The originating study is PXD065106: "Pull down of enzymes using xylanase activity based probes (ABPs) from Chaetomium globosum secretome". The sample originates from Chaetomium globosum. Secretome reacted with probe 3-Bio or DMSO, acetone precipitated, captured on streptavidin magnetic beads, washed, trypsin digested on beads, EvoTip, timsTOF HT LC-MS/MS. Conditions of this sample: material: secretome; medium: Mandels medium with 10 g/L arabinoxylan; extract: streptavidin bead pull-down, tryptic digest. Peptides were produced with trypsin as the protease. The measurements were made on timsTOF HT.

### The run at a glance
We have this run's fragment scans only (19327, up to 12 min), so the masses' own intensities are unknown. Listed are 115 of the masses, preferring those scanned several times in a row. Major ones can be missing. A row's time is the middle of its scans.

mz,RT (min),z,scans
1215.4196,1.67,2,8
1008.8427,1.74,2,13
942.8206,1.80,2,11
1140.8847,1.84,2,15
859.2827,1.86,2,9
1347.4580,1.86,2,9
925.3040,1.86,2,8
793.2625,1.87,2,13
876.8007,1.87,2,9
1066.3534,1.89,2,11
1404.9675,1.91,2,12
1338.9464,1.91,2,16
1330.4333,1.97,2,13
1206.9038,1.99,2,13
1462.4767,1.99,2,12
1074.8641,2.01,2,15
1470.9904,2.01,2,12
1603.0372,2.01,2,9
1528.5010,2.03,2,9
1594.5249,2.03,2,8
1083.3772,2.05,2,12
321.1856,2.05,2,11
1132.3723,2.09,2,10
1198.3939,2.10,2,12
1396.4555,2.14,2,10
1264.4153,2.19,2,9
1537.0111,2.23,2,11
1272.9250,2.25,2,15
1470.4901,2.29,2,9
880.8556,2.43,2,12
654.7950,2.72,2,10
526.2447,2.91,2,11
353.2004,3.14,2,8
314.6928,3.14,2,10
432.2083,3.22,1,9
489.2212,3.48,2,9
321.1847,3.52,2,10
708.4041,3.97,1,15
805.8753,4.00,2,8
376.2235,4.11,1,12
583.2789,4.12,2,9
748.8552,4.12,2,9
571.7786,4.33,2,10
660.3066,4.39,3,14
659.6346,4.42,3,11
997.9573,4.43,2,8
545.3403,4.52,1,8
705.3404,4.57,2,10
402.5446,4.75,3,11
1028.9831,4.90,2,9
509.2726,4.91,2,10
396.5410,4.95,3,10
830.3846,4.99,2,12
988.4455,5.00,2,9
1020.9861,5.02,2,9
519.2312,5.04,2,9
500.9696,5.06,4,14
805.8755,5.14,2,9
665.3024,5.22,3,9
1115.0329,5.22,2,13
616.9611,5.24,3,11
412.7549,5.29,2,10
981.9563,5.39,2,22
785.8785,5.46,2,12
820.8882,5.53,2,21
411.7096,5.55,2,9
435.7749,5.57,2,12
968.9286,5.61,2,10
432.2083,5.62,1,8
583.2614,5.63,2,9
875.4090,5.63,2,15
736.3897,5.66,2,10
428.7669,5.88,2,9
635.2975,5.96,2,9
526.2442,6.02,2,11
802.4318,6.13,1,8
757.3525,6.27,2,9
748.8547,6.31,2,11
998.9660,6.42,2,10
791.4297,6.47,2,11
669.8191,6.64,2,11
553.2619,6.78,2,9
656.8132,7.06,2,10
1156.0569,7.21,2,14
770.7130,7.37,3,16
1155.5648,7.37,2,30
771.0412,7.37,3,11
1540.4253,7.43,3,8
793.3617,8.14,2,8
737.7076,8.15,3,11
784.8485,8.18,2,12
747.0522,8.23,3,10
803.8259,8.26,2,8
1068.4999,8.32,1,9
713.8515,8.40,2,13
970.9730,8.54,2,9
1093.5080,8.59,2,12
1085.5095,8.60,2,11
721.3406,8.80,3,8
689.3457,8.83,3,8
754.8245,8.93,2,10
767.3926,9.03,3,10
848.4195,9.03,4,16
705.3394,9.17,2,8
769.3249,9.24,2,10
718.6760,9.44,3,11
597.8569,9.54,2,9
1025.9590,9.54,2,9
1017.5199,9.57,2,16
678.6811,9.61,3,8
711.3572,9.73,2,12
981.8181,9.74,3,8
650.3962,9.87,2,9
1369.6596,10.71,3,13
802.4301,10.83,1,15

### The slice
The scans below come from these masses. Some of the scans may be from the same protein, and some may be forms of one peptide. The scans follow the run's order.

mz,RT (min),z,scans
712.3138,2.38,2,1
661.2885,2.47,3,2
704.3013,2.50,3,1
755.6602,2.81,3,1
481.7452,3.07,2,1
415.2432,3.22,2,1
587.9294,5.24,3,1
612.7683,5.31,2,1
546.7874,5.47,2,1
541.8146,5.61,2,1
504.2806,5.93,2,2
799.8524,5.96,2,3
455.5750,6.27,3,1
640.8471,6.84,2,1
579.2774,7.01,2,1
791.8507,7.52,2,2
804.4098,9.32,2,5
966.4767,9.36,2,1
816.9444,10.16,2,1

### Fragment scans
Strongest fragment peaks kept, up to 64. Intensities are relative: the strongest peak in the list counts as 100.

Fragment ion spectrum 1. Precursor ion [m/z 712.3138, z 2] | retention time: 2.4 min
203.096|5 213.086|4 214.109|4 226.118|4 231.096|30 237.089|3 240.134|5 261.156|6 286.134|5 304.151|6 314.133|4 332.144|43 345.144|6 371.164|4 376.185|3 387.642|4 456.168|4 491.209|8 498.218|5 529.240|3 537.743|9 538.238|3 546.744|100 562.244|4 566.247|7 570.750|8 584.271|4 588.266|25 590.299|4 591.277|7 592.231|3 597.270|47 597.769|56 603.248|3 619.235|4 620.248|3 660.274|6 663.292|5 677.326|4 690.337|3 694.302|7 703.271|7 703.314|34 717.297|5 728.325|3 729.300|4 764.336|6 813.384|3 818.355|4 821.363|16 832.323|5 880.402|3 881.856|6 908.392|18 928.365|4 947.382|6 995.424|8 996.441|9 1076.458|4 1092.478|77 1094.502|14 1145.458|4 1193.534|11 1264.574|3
Candidate: TETPSSGSSVDDNK (confidence 0.99)
Fragment assignments: 546.744 (y11++); 1092.478 (y11); 597.769 (y12++ 13C); 597.270 (y12++); 332.144 (b3); 703.314 (precursor-H2O++); 231.096 (b2); 588.266 (y12-H2O++); 908.392 (y9); 821.363 (y8); 1193.534 (y12); 537.743 (y11-H2O++); 995.424 (y10); 491.209 (y4); 304.151 (a3); 764.336 (y7); 261.156 (y2); 660.274 (b7); 498.218 (y10++); 314.133 (b3-H2O); 213.086 (b2-H2O); 1145.458 (b12-H2O); 729.300 (b8-H2O); 538.238 (y11-NH3++); 376.185 (y3)

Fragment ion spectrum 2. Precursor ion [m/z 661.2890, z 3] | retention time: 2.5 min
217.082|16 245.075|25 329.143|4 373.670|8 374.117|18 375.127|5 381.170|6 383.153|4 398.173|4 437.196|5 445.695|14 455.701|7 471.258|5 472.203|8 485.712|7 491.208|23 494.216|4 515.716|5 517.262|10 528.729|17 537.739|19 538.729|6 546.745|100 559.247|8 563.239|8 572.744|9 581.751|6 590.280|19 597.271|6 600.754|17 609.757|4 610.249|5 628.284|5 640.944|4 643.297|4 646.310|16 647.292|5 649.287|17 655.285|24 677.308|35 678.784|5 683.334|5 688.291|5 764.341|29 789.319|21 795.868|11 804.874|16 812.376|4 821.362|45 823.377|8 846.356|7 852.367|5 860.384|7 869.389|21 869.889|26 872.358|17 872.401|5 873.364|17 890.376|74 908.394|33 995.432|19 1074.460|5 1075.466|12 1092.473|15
Relative to scan 1, this peptide measures about 558.23 Da heavier. The peaks in common include that scan's y4, y7, y8, y9, y10, y11, y11++ and y12++. Shifted by that mass: that scan's b2 to 789.319 (b7 here), b3 to 890.376 (b8 here).
Candidate: DEEGKTETPSSGSSVDDNK (confidence 0.99)
Fragment assignments: 546.745 (y11++); 890.376 (b8); 821.362 (y8); 677.308 (y6); 908.394 (y9); 764.341 (y7); 869.889 (y17++ 13C); 245.075 (b2); 655.285 (precursor-H2O+++); 491.208 (y4); 789.319 (b7); 869.389 (y17++); 537.739 (b10++); 995.432 (y10); 590.280 (y5); 374.117 (b3); 528.729 (b10-H2O++); 873.364 (b8-NH3); 872.358 (b8-H2O); 600.754 (b12-H2O++); 804.874 (y16++); 217.082 (a2); 1092.473 (y11); 445.695 (b8++); 1075.466 (y11-NH3); 795.868 (y16-H2O++); 572.744 (b11-NH3++); 373.670 (y7-H2O++); 559.247 (b5); 860.384 (y17-H2O++); 485.712 (b9-NH3++); 597.271 (y12++); 1074.460 (b10); 688.291 (b14-NH3++); 609.757 (b12++); 494.216 (b9++); 329.143 (int(PSSG))

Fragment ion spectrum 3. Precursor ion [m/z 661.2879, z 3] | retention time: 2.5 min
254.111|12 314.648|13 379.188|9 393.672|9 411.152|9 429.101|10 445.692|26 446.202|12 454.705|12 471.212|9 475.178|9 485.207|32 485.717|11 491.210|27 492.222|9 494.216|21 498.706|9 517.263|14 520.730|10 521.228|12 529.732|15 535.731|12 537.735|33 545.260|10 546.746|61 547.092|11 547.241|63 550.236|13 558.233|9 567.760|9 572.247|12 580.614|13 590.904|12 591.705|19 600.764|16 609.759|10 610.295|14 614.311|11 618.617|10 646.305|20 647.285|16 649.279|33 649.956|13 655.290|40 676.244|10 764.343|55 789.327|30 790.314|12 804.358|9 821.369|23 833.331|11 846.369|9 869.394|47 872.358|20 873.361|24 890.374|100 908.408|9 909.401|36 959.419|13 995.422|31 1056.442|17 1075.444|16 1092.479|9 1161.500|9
Same precursor as scan 2 and at about the same time. The peaks in common include scan 2's y4, y7, y8, y9, y10, y11, y11++ and y17++.
Candidate: DEEGKTETPSSGSSVDDNK (confidence 0.90)
Fragment assignments: 890.374 (b8); 546.746 (y11++); 764.343 (y7); 869.394 (y17++); 655.290 (precursor-H2O+++); 537.735 (b10++); 485.207 (b9-H2O++); 995.422 (y10); 789.327 (b7); 491.210 (y4); 445.692 (b8++); 873.361 (b8-NH3); 821.369 (y8); 494.216 (b9++); 872.358 (b8-H2O); 1056.442 (b10-H2O); 1075.444 (y11-NH3); 600.764 (b12-H2O++); 572.247 (b11-H2O++); 454.705 (y9++); 609.759 (b12++); 1161.500 (b11); 908.408 (y9); 1092.479 (y11)

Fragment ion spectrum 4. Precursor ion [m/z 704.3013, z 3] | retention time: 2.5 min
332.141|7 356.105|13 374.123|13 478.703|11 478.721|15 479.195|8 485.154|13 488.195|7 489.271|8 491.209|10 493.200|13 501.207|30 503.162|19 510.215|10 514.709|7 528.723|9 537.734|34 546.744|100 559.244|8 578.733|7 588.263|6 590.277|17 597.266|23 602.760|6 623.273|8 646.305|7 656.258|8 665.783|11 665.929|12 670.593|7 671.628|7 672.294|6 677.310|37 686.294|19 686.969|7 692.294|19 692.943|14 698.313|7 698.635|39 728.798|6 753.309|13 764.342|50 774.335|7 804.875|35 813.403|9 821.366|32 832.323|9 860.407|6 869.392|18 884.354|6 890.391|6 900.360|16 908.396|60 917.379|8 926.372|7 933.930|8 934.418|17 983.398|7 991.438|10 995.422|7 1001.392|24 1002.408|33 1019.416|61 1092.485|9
Compared with scan 2, this peptide measures about 129.04 Da heavier. Recurring here: scan 2's y8, y9, y10, y11, y11++, y12++, y16++ and y17++. Moved by the same mass, divided by the ion's charge: scan 2's b3 to 503.162 (b4 here), b8 to 1019.416 (b9 here), b8++ to 510.215 (b9++ here).
Candidate: EDEEGKTETPSSGSSVDDNK (confidence 0.99)
Fragment assignments: 546.744 (y11++); 1019.416 (b9); 908.396 (y9); 764.342 (y7); 698.635 (precursor-NH3+++); 677.310 (y6); 804.875 (y16++); 537.734 (y11-H2O++); 821.366 (y8); 501.207 (b9-H2O++); 1001.392 (b9-H2O); 597.266 (y12++); 503.162 (b4); 869.392 (y17++); 590.277 (y5); 900.360 (b8-H2O); 485.154 (b4-H2O); 356.105 (b3-H2O); 374.123 (b3); 991.438 (y19++); 510.215 (b9++); 491.209 (y4); 1092.485 (y11); 995.422 (y10); 588.263 (y12-H2O++); 890.391 (y9-H2O)

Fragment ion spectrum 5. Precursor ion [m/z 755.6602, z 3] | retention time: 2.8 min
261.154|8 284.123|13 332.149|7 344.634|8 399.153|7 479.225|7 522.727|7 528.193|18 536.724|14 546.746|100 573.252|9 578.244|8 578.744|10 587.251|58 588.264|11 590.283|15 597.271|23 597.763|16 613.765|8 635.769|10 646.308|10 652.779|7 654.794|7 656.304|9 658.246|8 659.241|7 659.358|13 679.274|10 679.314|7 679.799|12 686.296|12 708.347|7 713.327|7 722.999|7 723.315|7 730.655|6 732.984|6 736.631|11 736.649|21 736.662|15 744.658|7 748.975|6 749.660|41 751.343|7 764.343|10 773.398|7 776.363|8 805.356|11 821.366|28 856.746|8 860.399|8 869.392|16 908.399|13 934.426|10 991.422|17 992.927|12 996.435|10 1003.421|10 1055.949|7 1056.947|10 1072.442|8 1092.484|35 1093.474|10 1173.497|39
Compared with scan 4, the neutral mass is about 154.08 Da heavier. Recurring here: scan 4's y7, y8, y9, y11, y11++, y12++, y17++ and y19++. Moved by the same mass, divided by the ion's charge: scan 4's b3 to 528.193 (b5 here), b9 to 1173.497 (b11 here), b9++ to 587.251 (b11++ here).
Candidate: GPEDEEGKTETPSSGSSVDDNK (confidence 0.99)
Fragment assignments: 546.746 (y11++); 587.251 (b11++); 749.660 (precursor-H2O+++); 1173.497 (b11); 1092.484 (y11); 821.366 (y8); 597.271 (y12++); 736.649 (y21+++); 528.193 (b5); 991.422 (y19++); 869.392 (y17++); 590.283 (y5); 536.724 (b10++); 284.123 (b3); 908.399 (y9); 588.264 (y12-H2O++); 764.343 (y7); 578.744 (b11-NH3++); 635.769 (b12++); 573.252 (y5-NH3); 578.244 (b11-H2O++); 261.154 (y2); 1072.442 (b10); 776.363 (y15++); 860.399 (y17-H2O++); 332.149 (int(TET)); 652.779 (y13-H2O++); 399.153 (b4); 1055.949 (y20++)

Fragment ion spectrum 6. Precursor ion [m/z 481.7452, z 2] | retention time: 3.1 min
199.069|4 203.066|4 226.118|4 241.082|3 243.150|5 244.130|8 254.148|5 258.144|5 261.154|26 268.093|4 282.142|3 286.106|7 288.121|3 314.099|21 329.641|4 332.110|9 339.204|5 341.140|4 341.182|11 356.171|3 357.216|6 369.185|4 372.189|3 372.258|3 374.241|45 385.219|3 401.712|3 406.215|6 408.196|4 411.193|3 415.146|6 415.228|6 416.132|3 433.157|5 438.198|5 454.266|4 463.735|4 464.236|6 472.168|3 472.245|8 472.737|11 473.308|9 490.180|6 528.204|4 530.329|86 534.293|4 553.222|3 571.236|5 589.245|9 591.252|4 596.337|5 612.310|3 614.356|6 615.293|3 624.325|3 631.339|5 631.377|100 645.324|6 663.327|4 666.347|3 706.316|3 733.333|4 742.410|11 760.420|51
Candidate: DSETGVINK (confidence 0.99)
Fragment assignments: 631.377 (y6); 530.329 (y5); 760.420 (y7); 374.241 (y3); 261.154 (y2); 314.099 (b3-H2O); 742.410 (y7-H2O); 472.737 (precursor-H2O++); 473.308 (y4); 589.245 (b6); 332.110 (b3); 244.130 (y2-NH3); 614.356 (y6-NH3); 415.228 (y8-H2O++); 490.180 (b5); 357.216 (y3-NH3); 415.146 (b4-H2O); 258.144 (int(TGV)); 571.236 (b6-H2O); 433.157 (b4); 203.066 (b2); 472.168 (b5-H2O); 288.121 (int(ETG))

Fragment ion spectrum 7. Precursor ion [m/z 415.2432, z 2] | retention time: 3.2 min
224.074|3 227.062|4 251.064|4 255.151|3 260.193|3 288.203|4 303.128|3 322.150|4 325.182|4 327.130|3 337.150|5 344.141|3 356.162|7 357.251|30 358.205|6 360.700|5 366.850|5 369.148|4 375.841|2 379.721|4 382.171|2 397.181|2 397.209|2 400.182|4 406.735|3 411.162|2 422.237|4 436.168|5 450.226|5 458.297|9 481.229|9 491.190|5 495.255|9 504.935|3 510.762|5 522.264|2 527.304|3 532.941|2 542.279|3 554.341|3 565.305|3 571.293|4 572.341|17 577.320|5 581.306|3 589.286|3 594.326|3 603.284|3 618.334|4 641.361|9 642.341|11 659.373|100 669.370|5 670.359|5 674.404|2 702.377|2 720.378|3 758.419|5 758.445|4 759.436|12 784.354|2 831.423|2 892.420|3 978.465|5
Candidate: AVSNTPLK (confidence 0.99)
Fragment assignments: 659.373 (y6); 357.251 (y3); 572.341 (y5); 642.341 (y6-NH3); 458.297 (y4); 641.361 (y6-H2O); 379.721 (y7++); 758.445 (y7); 400.182 (int(SNTP)); 406.735 (precursor-NH3++); 303.128 (int(SNT))

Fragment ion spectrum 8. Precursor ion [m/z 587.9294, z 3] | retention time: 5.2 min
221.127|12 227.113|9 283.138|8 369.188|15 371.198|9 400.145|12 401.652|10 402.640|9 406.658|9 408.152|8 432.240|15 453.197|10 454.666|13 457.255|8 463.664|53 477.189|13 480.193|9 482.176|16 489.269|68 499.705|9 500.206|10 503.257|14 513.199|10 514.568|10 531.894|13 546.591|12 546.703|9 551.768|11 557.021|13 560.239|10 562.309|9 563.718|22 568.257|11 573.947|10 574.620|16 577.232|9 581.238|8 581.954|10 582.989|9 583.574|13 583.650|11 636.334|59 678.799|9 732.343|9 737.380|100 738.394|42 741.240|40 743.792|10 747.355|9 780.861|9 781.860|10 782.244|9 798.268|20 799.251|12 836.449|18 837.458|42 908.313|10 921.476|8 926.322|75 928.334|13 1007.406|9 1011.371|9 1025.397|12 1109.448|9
Candidate: DSDGHNDGQVTFGGIDK (confidence 0.90)
Fragment assignments: 737.380 (y7); 926.322 (b9); 489.269 (y5); 636.334 (y6); 463.664 (b9++); 741.240 (b7); 563.718 (b11++); 798.268 (b8); 836.449 (y8); 432.240 (y4); 369.188 (y7++); 454.666 (b9-H2O++); 1025.397 (b10); 513.199 (b10++); 908.313 (b9-H2O)

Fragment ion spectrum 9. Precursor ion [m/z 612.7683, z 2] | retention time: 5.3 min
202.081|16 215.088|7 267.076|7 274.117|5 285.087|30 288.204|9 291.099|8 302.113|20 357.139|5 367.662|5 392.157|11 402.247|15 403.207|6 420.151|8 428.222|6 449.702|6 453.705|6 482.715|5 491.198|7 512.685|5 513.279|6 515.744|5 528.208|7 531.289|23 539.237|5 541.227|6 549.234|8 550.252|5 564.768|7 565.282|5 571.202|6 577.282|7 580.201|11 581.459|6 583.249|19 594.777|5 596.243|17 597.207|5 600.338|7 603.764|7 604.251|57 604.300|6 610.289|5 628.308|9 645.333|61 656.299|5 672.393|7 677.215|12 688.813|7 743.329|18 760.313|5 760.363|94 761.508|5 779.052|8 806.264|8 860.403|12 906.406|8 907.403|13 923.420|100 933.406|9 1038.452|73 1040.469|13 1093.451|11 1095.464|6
Candidate: WDYDNENIR (confidence 0.99)
Fragment assignments: 923.420 (y7); 760.363 (y6); 1038.452 (y8); 645.333 (y5); 604.251 (precursor-NH3++); 531.289 (y4); 302.113 (b2); 743.329 (y6-NH3); 402.247 (y3); 677.215 (b5-NH3); 580.201 (b4); 628.308 (y5-NH3); 288.204 (y2); 906.406 (y7-NH3); 806.264 (b6-NH3); 603.764 (precursor-H2O++); 513.279 (y4-H2O); 453.705 (y7-NH3++); 274.117 (a2)

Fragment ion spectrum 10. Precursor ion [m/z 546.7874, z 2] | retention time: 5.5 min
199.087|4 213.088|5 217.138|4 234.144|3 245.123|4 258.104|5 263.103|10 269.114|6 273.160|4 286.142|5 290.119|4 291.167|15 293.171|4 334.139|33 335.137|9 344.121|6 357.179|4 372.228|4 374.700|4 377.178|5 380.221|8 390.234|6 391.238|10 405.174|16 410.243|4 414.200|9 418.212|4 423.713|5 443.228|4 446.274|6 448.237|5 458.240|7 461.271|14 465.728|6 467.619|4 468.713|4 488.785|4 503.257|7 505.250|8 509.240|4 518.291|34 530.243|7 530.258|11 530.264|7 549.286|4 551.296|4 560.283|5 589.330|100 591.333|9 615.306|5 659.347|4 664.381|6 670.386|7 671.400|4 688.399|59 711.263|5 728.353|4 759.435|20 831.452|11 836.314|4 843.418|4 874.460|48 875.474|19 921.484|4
Candidate: AFDAVAGAVGSK (confidence 0.99)
Fragment assignments: 589.330 (y7); 688.399 (y8); 874.460 (y10); 518.291 (y6); 334.139 (b3); 759.435 (y9); 405.174 (b4); 291.167 (y3); 461.271 (y5); 263.103 (int(FD)); 380.221 (y9++); 670.386 (y8-H2O); 390.234 (y4); 286.142 (int(DAV)); 377.178 (a4); 234.144 (y2)

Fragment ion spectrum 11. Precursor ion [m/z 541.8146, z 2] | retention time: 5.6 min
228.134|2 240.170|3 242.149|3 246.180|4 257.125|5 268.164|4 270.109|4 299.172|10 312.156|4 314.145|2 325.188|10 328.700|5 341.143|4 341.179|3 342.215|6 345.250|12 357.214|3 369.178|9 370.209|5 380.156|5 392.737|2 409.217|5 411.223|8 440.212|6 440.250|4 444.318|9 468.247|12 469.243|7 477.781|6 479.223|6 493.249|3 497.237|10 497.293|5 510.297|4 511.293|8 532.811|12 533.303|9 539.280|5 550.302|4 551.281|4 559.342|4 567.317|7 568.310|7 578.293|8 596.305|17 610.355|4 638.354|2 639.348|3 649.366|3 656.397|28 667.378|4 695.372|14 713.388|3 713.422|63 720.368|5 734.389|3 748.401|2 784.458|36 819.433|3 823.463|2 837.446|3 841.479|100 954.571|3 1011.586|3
Candidate: AGIGAGPDVVVK (confidence 0.99)
Fragment assignments: 841.479 (y9); 713.422 (y7); 784.458 (y8); 656.397 (y6); 532.811 (precursor-H2O++); 345.250 (y3); 299.172 (b4); 533.303 (precursor-NH3++); 369.178 (int(GPDV)); 444.318 (y4); 411.223 (int(PDVV)); 477.781 (y10++); 342.215 (a5); 409.217 (b6-H2O); 497.293 (y11-H2O++); 328.700 (y6++); 370.209 (b5); 720.368 (b9-H2O); 270.109 (int(GPD)); 246.180 (y2); 559.342 (y5); 510.297 (int(PDVVV)); 312.156 (int(PDV)); 341.143 (int(AGPD)); 242.149 (b3); 1011.586 (y11); 954.571 (y10); 819.433 (b10-H2O); 837.446 (b10); 357.214 (y7++); 392.737 (y8++); 823.463 (y9-H2O); 228.134 (int(GIG))

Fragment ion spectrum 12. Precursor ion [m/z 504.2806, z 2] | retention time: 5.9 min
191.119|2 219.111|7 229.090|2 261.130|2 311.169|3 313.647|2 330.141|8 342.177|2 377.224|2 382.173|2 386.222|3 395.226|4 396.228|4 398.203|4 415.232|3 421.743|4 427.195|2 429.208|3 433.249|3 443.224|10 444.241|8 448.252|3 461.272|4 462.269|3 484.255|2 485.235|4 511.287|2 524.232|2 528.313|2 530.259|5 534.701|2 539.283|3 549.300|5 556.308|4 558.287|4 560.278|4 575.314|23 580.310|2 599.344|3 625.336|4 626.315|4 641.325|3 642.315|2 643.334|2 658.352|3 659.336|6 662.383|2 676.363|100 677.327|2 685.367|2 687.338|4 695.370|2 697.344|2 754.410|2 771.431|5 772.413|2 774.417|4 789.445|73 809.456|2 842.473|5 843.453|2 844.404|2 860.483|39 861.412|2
Candidate: FAITNNLSK (confidence 0.99)
Fragment assignments: 676.363 (y6); 789.445 (y7); 860.483 (y8); 575.314 (y5); 443.224 (int(ITNN)); 444.241 (y4-NH3); 330.141 (int(TNN)); 219.111 (b2); 659.336 (y6-NH3); 771.431 (y7-H2O); 530.259 (b5-NH3); 842.473 (y8-H2O); 461.272 (y4); 395.226 (y7++); 774.417 (b7); 421.743 (y8-H2O++); 558.287 (y5-NH3); 658.352 (y6-H2O); 415.232 (b4-H2O); 386.222 (y7-H2O++); 429.208 (int(NNLS)); 433.249 (b4); 191.119 (a2); 843.453 (y8-NH3); 342.177 (int(NNL)); 772.413 (y7-NH3)

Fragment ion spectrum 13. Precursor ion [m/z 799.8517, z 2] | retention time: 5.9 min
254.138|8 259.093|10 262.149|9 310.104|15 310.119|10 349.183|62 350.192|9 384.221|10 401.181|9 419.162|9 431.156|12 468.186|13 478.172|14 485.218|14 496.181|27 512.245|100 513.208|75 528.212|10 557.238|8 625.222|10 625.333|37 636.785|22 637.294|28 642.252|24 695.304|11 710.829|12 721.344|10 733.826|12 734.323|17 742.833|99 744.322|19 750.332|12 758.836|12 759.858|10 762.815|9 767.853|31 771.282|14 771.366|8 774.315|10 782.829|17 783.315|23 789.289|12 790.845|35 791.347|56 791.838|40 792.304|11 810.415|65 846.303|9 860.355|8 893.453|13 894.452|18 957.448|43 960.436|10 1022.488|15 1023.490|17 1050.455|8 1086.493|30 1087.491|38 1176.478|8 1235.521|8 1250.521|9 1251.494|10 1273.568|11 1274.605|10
Candidate: NPDWEM[Oxidation]GQIYSSR (confidence 0.99)
Fragment assignments: 512.245 (y4); 742.833 (y12++); 513.208 (b4); 810.415 (y7); 349.183 (y3); 791.347 (precursor-NH3++); 957.448 (y8); 1087.491 (y9 13C); 625.333 (y5); 790.845 (precursor-H2O++); 767.853 (precursor-CH4SO++); 1086.493 (y9); 496.181 (b4-NH3); 642.252 (b5); 636.785 (y10++); 1023.490 (y9-CH4SO 13C); 734.323 (y12-NH3++); 310.104 (b3-NH3); 1022.488 (y9-CH4SO); 771.282 (b6-H2O); 485.218 (a4); 893.453 (y8-CH4SO); 710.829 (y12-CH4SO++); 431.156 (int(DWE)); 789.289 (b6); 733.826 (y12-H2O++); 625.222 (b5-NH3); 528.212 (int(PDWE)); 1250.521 (b10); 262.149 (y2); 846.303 (b7)

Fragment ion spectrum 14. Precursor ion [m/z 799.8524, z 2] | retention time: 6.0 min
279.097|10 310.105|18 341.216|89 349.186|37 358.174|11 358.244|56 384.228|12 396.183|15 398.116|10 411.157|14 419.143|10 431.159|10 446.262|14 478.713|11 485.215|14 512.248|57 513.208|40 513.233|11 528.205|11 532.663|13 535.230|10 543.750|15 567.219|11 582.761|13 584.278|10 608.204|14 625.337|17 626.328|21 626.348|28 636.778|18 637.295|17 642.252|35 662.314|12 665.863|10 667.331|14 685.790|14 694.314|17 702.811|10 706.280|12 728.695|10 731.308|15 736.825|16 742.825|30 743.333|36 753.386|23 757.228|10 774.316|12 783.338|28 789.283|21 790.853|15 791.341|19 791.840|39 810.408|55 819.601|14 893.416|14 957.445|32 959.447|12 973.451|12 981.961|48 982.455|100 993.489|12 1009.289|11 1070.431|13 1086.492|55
The same precursor as scan 13 and at about the same time. Recurring here: that scan's y3, y4, y5, y7, y8, y9, y10++ and y12++.
Candidate: NPDWEM[Oxidation]GQIYSSR (confidence 0.99)
Fragment assignments: 512.248 (y4); 1086.492 (y9); 810.408 (y7); 513.208 (b4); 349.186 (y3); 743.333 (y12++ 13C); 642.252 (b5); 957.445 (y8); 742.825 (y12++); 753.386 (y6); 789.283 (b6); 791.341 (precursor-NH3++); 310.105 (b3-NH3); 636.778 (y10++); 625.337 (y5); 694.314 (y11++); 790.853 (precursor-H2O++); 543.750 (y9++); 485.215 (a4); 685.790 (y11-NH3++); 1070.431 (b9-NH3); 528.205 (int(PDWE)); 431.159 (int(DWE)); 535.230 (y9-NH3++)

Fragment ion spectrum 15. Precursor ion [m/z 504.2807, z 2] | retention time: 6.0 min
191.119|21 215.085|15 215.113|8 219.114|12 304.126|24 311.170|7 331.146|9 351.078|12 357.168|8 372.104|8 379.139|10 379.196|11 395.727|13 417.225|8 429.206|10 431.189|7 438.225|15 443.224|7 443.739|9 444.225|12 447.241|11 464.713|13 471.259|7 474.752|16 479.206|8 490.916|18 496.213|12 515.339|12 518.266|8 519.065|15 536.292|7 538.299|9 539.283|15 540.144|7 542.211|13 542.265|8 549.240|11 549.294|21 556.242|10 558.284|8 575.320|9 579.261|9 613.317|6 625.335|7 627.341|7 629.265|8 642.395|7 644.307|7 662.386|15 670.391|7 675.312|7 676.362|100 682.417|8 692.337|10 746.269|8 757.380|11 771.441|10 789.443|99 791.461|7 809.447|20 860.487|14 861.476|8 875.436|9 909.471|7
The same precursor as scan 12 and at about the same time. Shared peaks include that scan's b2, y5, y6, y7 and y8.
Candidate: FAITNNLSK (confidence 0.95)
Fragment assignments: 676.362 (y6); 789.443 (y7); 191.119 (a2); 860.487 (y8); 219.114 (b2); 757.380 (b7-NH3); 771.441 (y7-H2O); 575.320 (y5); 558.284 (y5-NH3); 443.224 (int(ITNN)); 644.307 (b6-NH3)

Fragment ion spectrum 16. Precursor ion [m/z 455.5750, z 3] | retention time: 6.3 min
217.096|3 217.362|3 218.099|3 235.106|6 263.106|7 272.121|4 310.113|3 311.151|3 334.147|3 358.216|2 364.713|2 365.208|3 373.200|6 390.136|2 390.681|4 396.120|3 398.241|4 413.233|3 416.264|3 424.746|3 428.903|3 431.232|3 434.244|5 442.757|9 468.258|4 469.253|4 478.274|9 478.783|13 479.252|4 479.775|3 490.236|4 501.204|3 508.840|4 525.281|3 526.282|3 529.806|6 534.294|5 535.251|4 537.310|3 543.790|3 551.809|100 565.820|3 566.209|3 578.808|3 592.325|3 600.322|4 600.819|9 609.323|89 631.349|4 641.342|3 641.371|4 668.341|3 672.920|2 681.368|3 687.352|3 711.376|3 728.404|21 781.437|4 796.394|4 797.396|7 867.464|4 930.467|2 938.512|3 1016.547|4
Candidate: FDFARPTNQLR (confidence 0.99)
Fragment assignments: 551.809 (y9++); 609.323 (y10++); 728.404 (y6); 600.819 (y10-NH3++); 478.274 (y8++); 442.757 (y7++); 263.106 (b2); 235.106 (a2); 434.244 (y7-NH3++); 600.322 (y10-H2O++); 631.349 (y5); 469.253 (int(RPTN)); 416.264 (y3); 711.376 (y6-NH3); 938.512 (y8-NH3)

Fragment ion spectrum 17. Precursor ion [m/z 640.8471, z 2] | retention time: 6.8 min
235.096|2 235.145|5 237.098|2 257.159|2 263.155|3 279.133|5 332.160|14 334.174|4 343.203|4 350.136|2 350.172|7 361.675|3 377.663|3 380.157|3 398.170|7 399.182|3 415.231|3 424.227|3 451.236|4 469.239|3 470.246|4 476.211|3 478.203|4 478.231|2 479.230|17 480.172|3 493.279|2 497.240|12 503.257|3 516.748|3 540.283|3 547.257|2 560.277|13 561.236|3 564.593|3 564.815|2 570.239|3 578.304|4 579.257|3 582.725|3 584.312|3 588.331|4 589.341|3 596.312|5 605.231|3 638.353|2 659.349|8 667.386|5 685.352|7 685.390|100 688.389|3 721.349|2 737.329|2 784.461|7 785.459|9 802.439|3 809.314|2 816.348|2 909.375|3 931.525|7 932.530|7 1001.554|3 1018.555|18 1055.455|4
Candidate: VYSFVPPSGTVK (confidence 0.90)
Fragment assignments: 685.390 (y7); 1018.555 (y10); 479.230 (b4-H2O); 332.160 (b3-H2O); 497.240 (b4); 350.172 (b3); 784.461 (y8); 932.530 (y9 13C); 398.170 (int(YSF)); 931.525 (y9); 667.386 (y7-H2O); 235.145 (a2); 596.312 (b5); 588.331 (y6); 343.203 (y7++); 578.304 (b5-H2O); 334.174 (int(SFV))

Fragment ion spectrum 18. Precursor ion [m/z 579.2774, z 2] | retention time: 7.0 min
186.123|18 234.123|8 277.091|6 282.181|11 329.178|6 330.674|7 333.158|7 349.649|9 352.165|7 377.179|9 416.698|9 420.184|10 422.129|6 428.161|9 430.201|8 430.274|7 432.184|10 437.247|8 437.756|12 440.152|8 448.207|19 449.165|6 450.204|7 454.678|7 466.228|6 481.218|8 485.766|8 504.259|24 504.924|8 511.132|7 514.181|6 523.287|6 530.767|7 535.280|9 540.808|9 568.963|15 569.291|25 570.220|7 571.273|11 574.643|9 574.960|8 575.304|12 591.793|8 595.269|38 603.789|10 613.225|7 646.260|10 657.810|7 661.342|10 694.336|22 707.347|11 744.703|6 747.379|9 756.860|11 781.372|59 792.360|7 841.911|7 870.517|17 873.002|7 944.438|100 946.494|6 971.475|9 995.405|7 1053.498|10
Candidate: NVYSVFDADK (confidence 0.99)
Fragment assignments: 944.438 (y8); 781.372 (y7); 595.269 (y5); 694.336 (y6); 448.207 (y4); 186.123 (a2); 377.179 (b3); 430.201 (y4-H2O); 449.165 (int(FDAD))

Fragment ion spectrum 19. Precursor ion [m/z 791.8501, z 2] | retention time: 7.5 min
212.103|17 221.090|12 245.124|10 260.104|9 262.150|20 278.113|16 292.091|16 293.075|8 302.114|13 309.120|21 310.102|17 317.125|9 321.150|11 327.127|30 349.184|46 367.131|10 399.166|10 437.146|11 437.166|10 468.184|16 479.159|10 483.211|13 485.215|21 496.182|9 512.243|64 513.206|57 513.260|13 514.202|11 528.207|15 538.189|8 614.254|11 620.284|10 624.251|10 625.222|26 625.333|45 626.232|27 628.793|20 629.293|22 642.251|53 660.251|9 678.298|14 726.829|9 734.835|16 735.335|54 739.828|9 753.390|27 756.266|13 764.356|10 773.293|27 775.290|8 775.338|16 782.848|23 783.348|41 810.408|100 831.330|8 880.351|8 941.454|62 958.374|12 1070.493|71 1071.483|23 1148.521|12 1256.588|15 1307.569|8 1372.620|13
Compared with scan 13, the neutral mass is about 16.00 Da lighter. Shared peaks include that scan's b4, b5, y2, y3, y4, y5 and y7. Shifted by that mass, divided by the ion's charge: scan 13's b6 to 773.293, y8 to 941.454, y9 to 1070.493, y10++ to 628.793, y12++ to 734.835.
Candidate: NPDWEMGQIYSSR (confidence 0.99)
Fragment assignments: 810.408 (y7); 1070.493 (y9); 512.243 (y4); 941.454 (y8); 513.206 (b4); 642.251 (b5); 349.184 (y3); 625.333 (y5); 783.348 (precursor-NH3++); 327.127 (b3); 773.293 (b6); 753.390 (y6); 625.222 (b5-NH3); 782.848 (precursor-H2O++); 629.293 (y10++ 13C); 309.120 (b3-H2O); 485.215 (a4); 628.793 (y10++); 262.150 (y2); 310.102 (b3-NH3); 212.103 (b2); 734.835 (y12++); 1256.588 (y10); 528.207 (int(PDWE)); 302.114 (int(DW)); 756.266 (b6-NH3); 958.374 (b8); 614.254 (a5); 620.284 (y10-NH3++); 245.124 (y2-NH3); 624.251 (b5-H2O); 399.166 (int(PDW)); 496.182 (b4-NH3)

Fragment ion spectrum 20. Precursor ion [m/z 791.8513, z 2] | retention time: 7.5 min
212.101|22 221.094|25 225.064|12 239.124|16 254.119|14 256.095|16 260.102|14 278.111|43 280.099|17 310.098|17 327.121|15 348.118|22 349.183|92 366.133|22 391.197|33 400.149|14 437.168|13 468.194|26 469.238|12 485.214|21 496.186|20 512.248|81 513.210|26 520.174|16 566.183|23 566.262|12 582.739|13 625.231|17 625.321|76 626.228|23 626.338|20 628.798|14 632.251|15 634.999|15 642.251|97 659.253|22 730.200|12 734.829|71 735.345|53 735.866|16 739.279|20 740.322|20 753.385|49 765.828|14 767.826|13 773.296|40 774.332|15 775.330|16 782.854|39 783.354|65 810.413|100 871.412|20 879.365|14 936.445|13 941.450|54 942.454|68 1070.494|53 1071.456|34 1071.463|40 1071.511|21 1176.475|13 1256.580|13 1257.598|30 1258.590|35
Same precursor as scan 19 and at about the same time. Recurring here: scan 19's y5, y6, y7, y8, y9, y10, y10++ and y12++.
Candidate: NPDWEMGQIYSSR (confidence 0.99)
Fragment assignments: 810.413 (y7); 642.251 (b5); 349.183 (y3); 512.248 (y4); 625.321 (y5); 734.829 (y12++); 783.354 (precursor-H2O++ 13C); 941.450 (y8); 1070.494 (y9); 753.385 (y6); 773.296 (b6); 782.854 (precursor-H2O++); 1071.456 (b9); 513.210 (b4); 659.253 (int(PDWEM)); 212.101 (b2); 485.214 (a4); 496.186 (b4-NH3); 310.098 (b3-NH3); 625.231 (b5-NH3); 628.798 (y10++); 1256.580 (y10)

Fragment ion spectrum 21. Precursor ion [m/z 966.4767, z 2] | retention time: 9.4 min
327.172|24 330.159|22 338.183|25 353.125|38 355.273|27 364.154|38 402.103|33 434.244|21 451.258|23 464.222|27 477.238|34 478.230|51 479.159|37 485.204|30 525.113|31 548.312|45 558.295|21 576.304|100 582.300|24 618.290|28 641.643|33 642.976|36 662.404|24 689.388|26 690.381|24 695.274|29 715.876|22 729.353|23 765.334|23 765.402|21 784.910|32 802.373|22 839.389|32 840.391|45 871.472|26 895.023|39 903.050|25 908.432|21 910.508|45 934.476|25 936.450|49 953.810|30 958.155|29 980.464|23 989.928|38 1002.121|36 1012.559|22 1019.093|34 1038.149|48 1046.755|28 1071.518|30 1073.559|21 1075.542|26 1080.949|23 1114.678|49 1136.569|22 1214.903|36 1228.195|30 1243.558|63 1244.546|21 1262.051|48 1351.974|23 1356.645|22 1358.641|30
Candidate: FTDLVIGM[Oxidation]SIGSEDLYR (confidence 0.99)
Fragment assignments: 576.304 (b5); 1243.558 (y11); 548.312 (a5); 364.154 (b3); 477.238 (b4); 784.910 (y14++); 839.389 (y7); 689.388 (b6); 1075.542 (b10-H2O); 934.476 (y8-H2O); 338.183 (y2); 451.258 (y3); 765.334 (y6-NH3); 980.464 (b9); 1356.645 (y12); 434.244 (y3-NH3); 558.295 (b5-H2O)

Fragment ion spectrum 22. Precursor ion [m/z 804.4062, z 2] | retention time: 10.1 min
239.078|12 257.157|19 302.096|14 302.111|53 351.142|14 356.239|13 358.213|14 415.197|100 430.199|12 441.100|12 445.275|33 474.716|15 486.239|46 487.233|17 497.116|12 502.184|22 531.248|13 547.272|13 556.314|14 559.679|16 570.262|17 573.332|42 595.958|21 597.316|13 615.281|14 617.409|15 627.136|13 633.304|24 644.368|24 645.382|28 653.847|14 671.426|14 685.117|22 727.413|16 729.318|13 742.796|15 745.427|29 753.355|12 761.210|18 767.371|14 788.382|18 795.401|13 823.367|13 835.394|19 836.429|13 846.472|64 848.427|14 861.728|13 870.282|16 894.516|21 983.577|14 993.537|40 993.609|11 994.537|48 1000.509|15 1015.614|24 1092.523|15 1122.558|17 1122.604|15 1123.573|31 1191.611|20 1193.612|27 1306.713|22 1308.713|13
Candidate: DWLAEFTTAQGLQK (confidence 0.99)
Fragment assignments: 415.197 (b3); 846.472 (y8); 302.111 (b2); 994.537 (y9 13C); 486.239 (b4); 573.332 (y5); 993.537 (y9); 445.275 (y4); 745.427 (y7); 1193.612 (y11); 644.368 (y6); 1306.713 (y12); 1122.558 (y10); 727.413 (y7-H2O); 653.847 (y12++); 556.314 (y5-NH3); 615.281 (b5); 795.401 (precursor-H2O++); 597.316 (y11++)

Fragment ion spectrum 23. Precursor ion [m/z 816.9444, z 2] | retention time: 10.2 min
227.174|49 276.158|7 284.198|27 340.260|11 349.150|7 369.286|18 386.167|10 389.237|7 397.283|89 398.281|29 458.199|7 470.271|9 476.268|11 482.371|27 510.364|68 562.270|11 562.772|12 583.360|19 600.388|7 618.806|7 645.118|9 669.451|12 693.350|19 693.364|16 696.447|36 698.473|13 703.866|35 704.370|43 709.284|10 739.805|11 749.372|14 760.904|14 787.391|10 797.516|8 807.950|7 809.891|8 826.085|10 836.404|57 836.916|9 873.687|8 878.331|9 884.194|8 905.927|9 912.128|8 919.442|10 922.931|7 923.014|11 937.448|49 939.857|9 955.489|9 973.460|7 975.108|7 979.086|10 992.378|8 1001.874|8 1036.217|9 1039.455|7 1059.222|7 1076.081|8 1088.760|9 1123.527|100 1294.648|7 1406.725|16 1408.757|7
Candidate: ILLGIWTSGTDSIEK (confidence 0.99)
Fragment assignments: 1123.527 (y10); 397.283 (b4); 510.364 (b5); 836.404 (y8); 227.174 (b2); 937.448 (y9); 704.370 (y13++ 13C); 696.447 (b6); 703.866 (y13++); 482.371 (a5); 284.198 (int(LLG)); 369.286 (a4); 1406.725 (y13); 749.372 (y7); 562.772 (y10++ 13C); 562.270 (y10++); 340.260 (b3); 476.268 (y4); 919.442 (y9-H2O); 389.237 (y3); 618.806 (y11++); 807.950 (precursor-H2O++); 276.158 (y2)

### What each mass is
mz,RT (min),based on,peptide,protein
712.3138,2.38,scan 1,TETPSSGSSVDDNK,Hyaluronan/mRNA-binding protein domain-containing protein (Q2GYB5)
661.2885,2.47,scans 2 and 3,DEEGKTETPSSGSSVDDNK,Hyaluronan/mRNA-binding protein domain-containing protein (Q2GYB5)
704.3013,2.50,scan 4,EDEEGKTETPSSGSSVDDNK,Hyaluronan/mRNA-binding protein domain-containing protein (Q2GYB5)
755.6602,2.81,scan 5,GPEDEEGKTETPSSGSSVDDNK,Hyaluronan/mRNA-binding protein domain-containing protein (Q2GYB5)
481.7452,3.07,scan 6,DSETGVINK,"Glucan 1,3-beta-glucosidase (Q2H791)"
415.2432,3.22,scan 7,AVSNTPLK,"Glucan 1,3-beta-glucosidase (Q2H791)"
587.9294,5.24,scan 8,DSDGHNDGQVTFGGIDK,Peptidase A1 domain-containing protein (Q2GNR7)
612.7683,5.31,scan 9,WDYDNENIR,Uncharacterized protein (Q2HEA3)
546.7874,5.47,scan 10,AFDAVAGAVGSK,"Glucan 1,3-beta-glucosidase (Q2H791)"
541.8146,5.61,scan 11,AGIGAGPDVVVK,"Glucan 1,3-beta-glucosidase (Q2H791)"
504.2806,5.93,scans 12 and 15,FAITNNLSK,"Glucan 1,3-beta-glucosidase (Q2H791)"
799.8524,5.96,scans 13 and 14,NPDWEM[Oxidation]GQIYSSR,AA1-like domain-containing protein (Q2GX36)
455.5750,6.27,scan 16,FDFARPTNQLR,AA1-like domain-containing protein (Q2GX36)
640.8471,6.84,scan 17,VYSFVPPSGTVK,Uncharacterized protein (Q2HEA3)
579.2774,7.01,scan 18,NVYSVFDADK,Peptidase A1 domain-containing protein (Q2GNR7)
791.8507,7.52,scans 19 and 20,NPDWEMGQIYSSR,AA1-like domain-containing protein (Q2GX36)
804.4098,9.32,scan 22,DWLAEFTTAQGLQK,"Glucan 1,3-beta-glucosidase (Q2H791)"
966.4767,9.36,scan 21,FTDLVIGM[Oxidation]SIGSEDLYR,"Glucan 1,3-beta-glucosidase (Q2H791)"
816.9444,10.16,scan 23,ILLGIWTSGTDSIEK,"Glucan 1,3-beta-glucosidase (Q2H791)"

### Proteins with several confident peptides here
- Scans 1, 2, 3, 4 and 5: 4 peptides of Hyaluronan/mRNA-binding protein domain-containing protein (CHGG_07039, Q2GYB5). These scans cover residues 174-195 of its 200 residues.
- Scans 6, 7, 10, 11, 12, 15, 21, 22 and 23: 8 peptides of Glucan 1,3-beta-glucosidase (CHGG_05474, Q2H791). These scans cover residues 180-193, 229-243, 259-296, 304-311, 365-376 and 436-444 of its 547 residues.
- Scans 8 and 18: 2 peptides of Peptidase A1 domain-containing protein (CHGG_10387, Q2GNR7). These scans cover residues 270-286 and 424-433 of its 1169 residues.
- Scans 9 and 17: 2 peptides of Uncharacterized protein (CHGG_01451, Q2HEA3). These scans cover residues 112-120 and 183-194 of its 487 residues.
- Scans 13, 14, 16, 19 and 20: 2 peptides of AA1-like domain-containing protein (CHGG_07468, Q2GX36). These scans cover residues 116-126 and 163-175 of its 195 residues.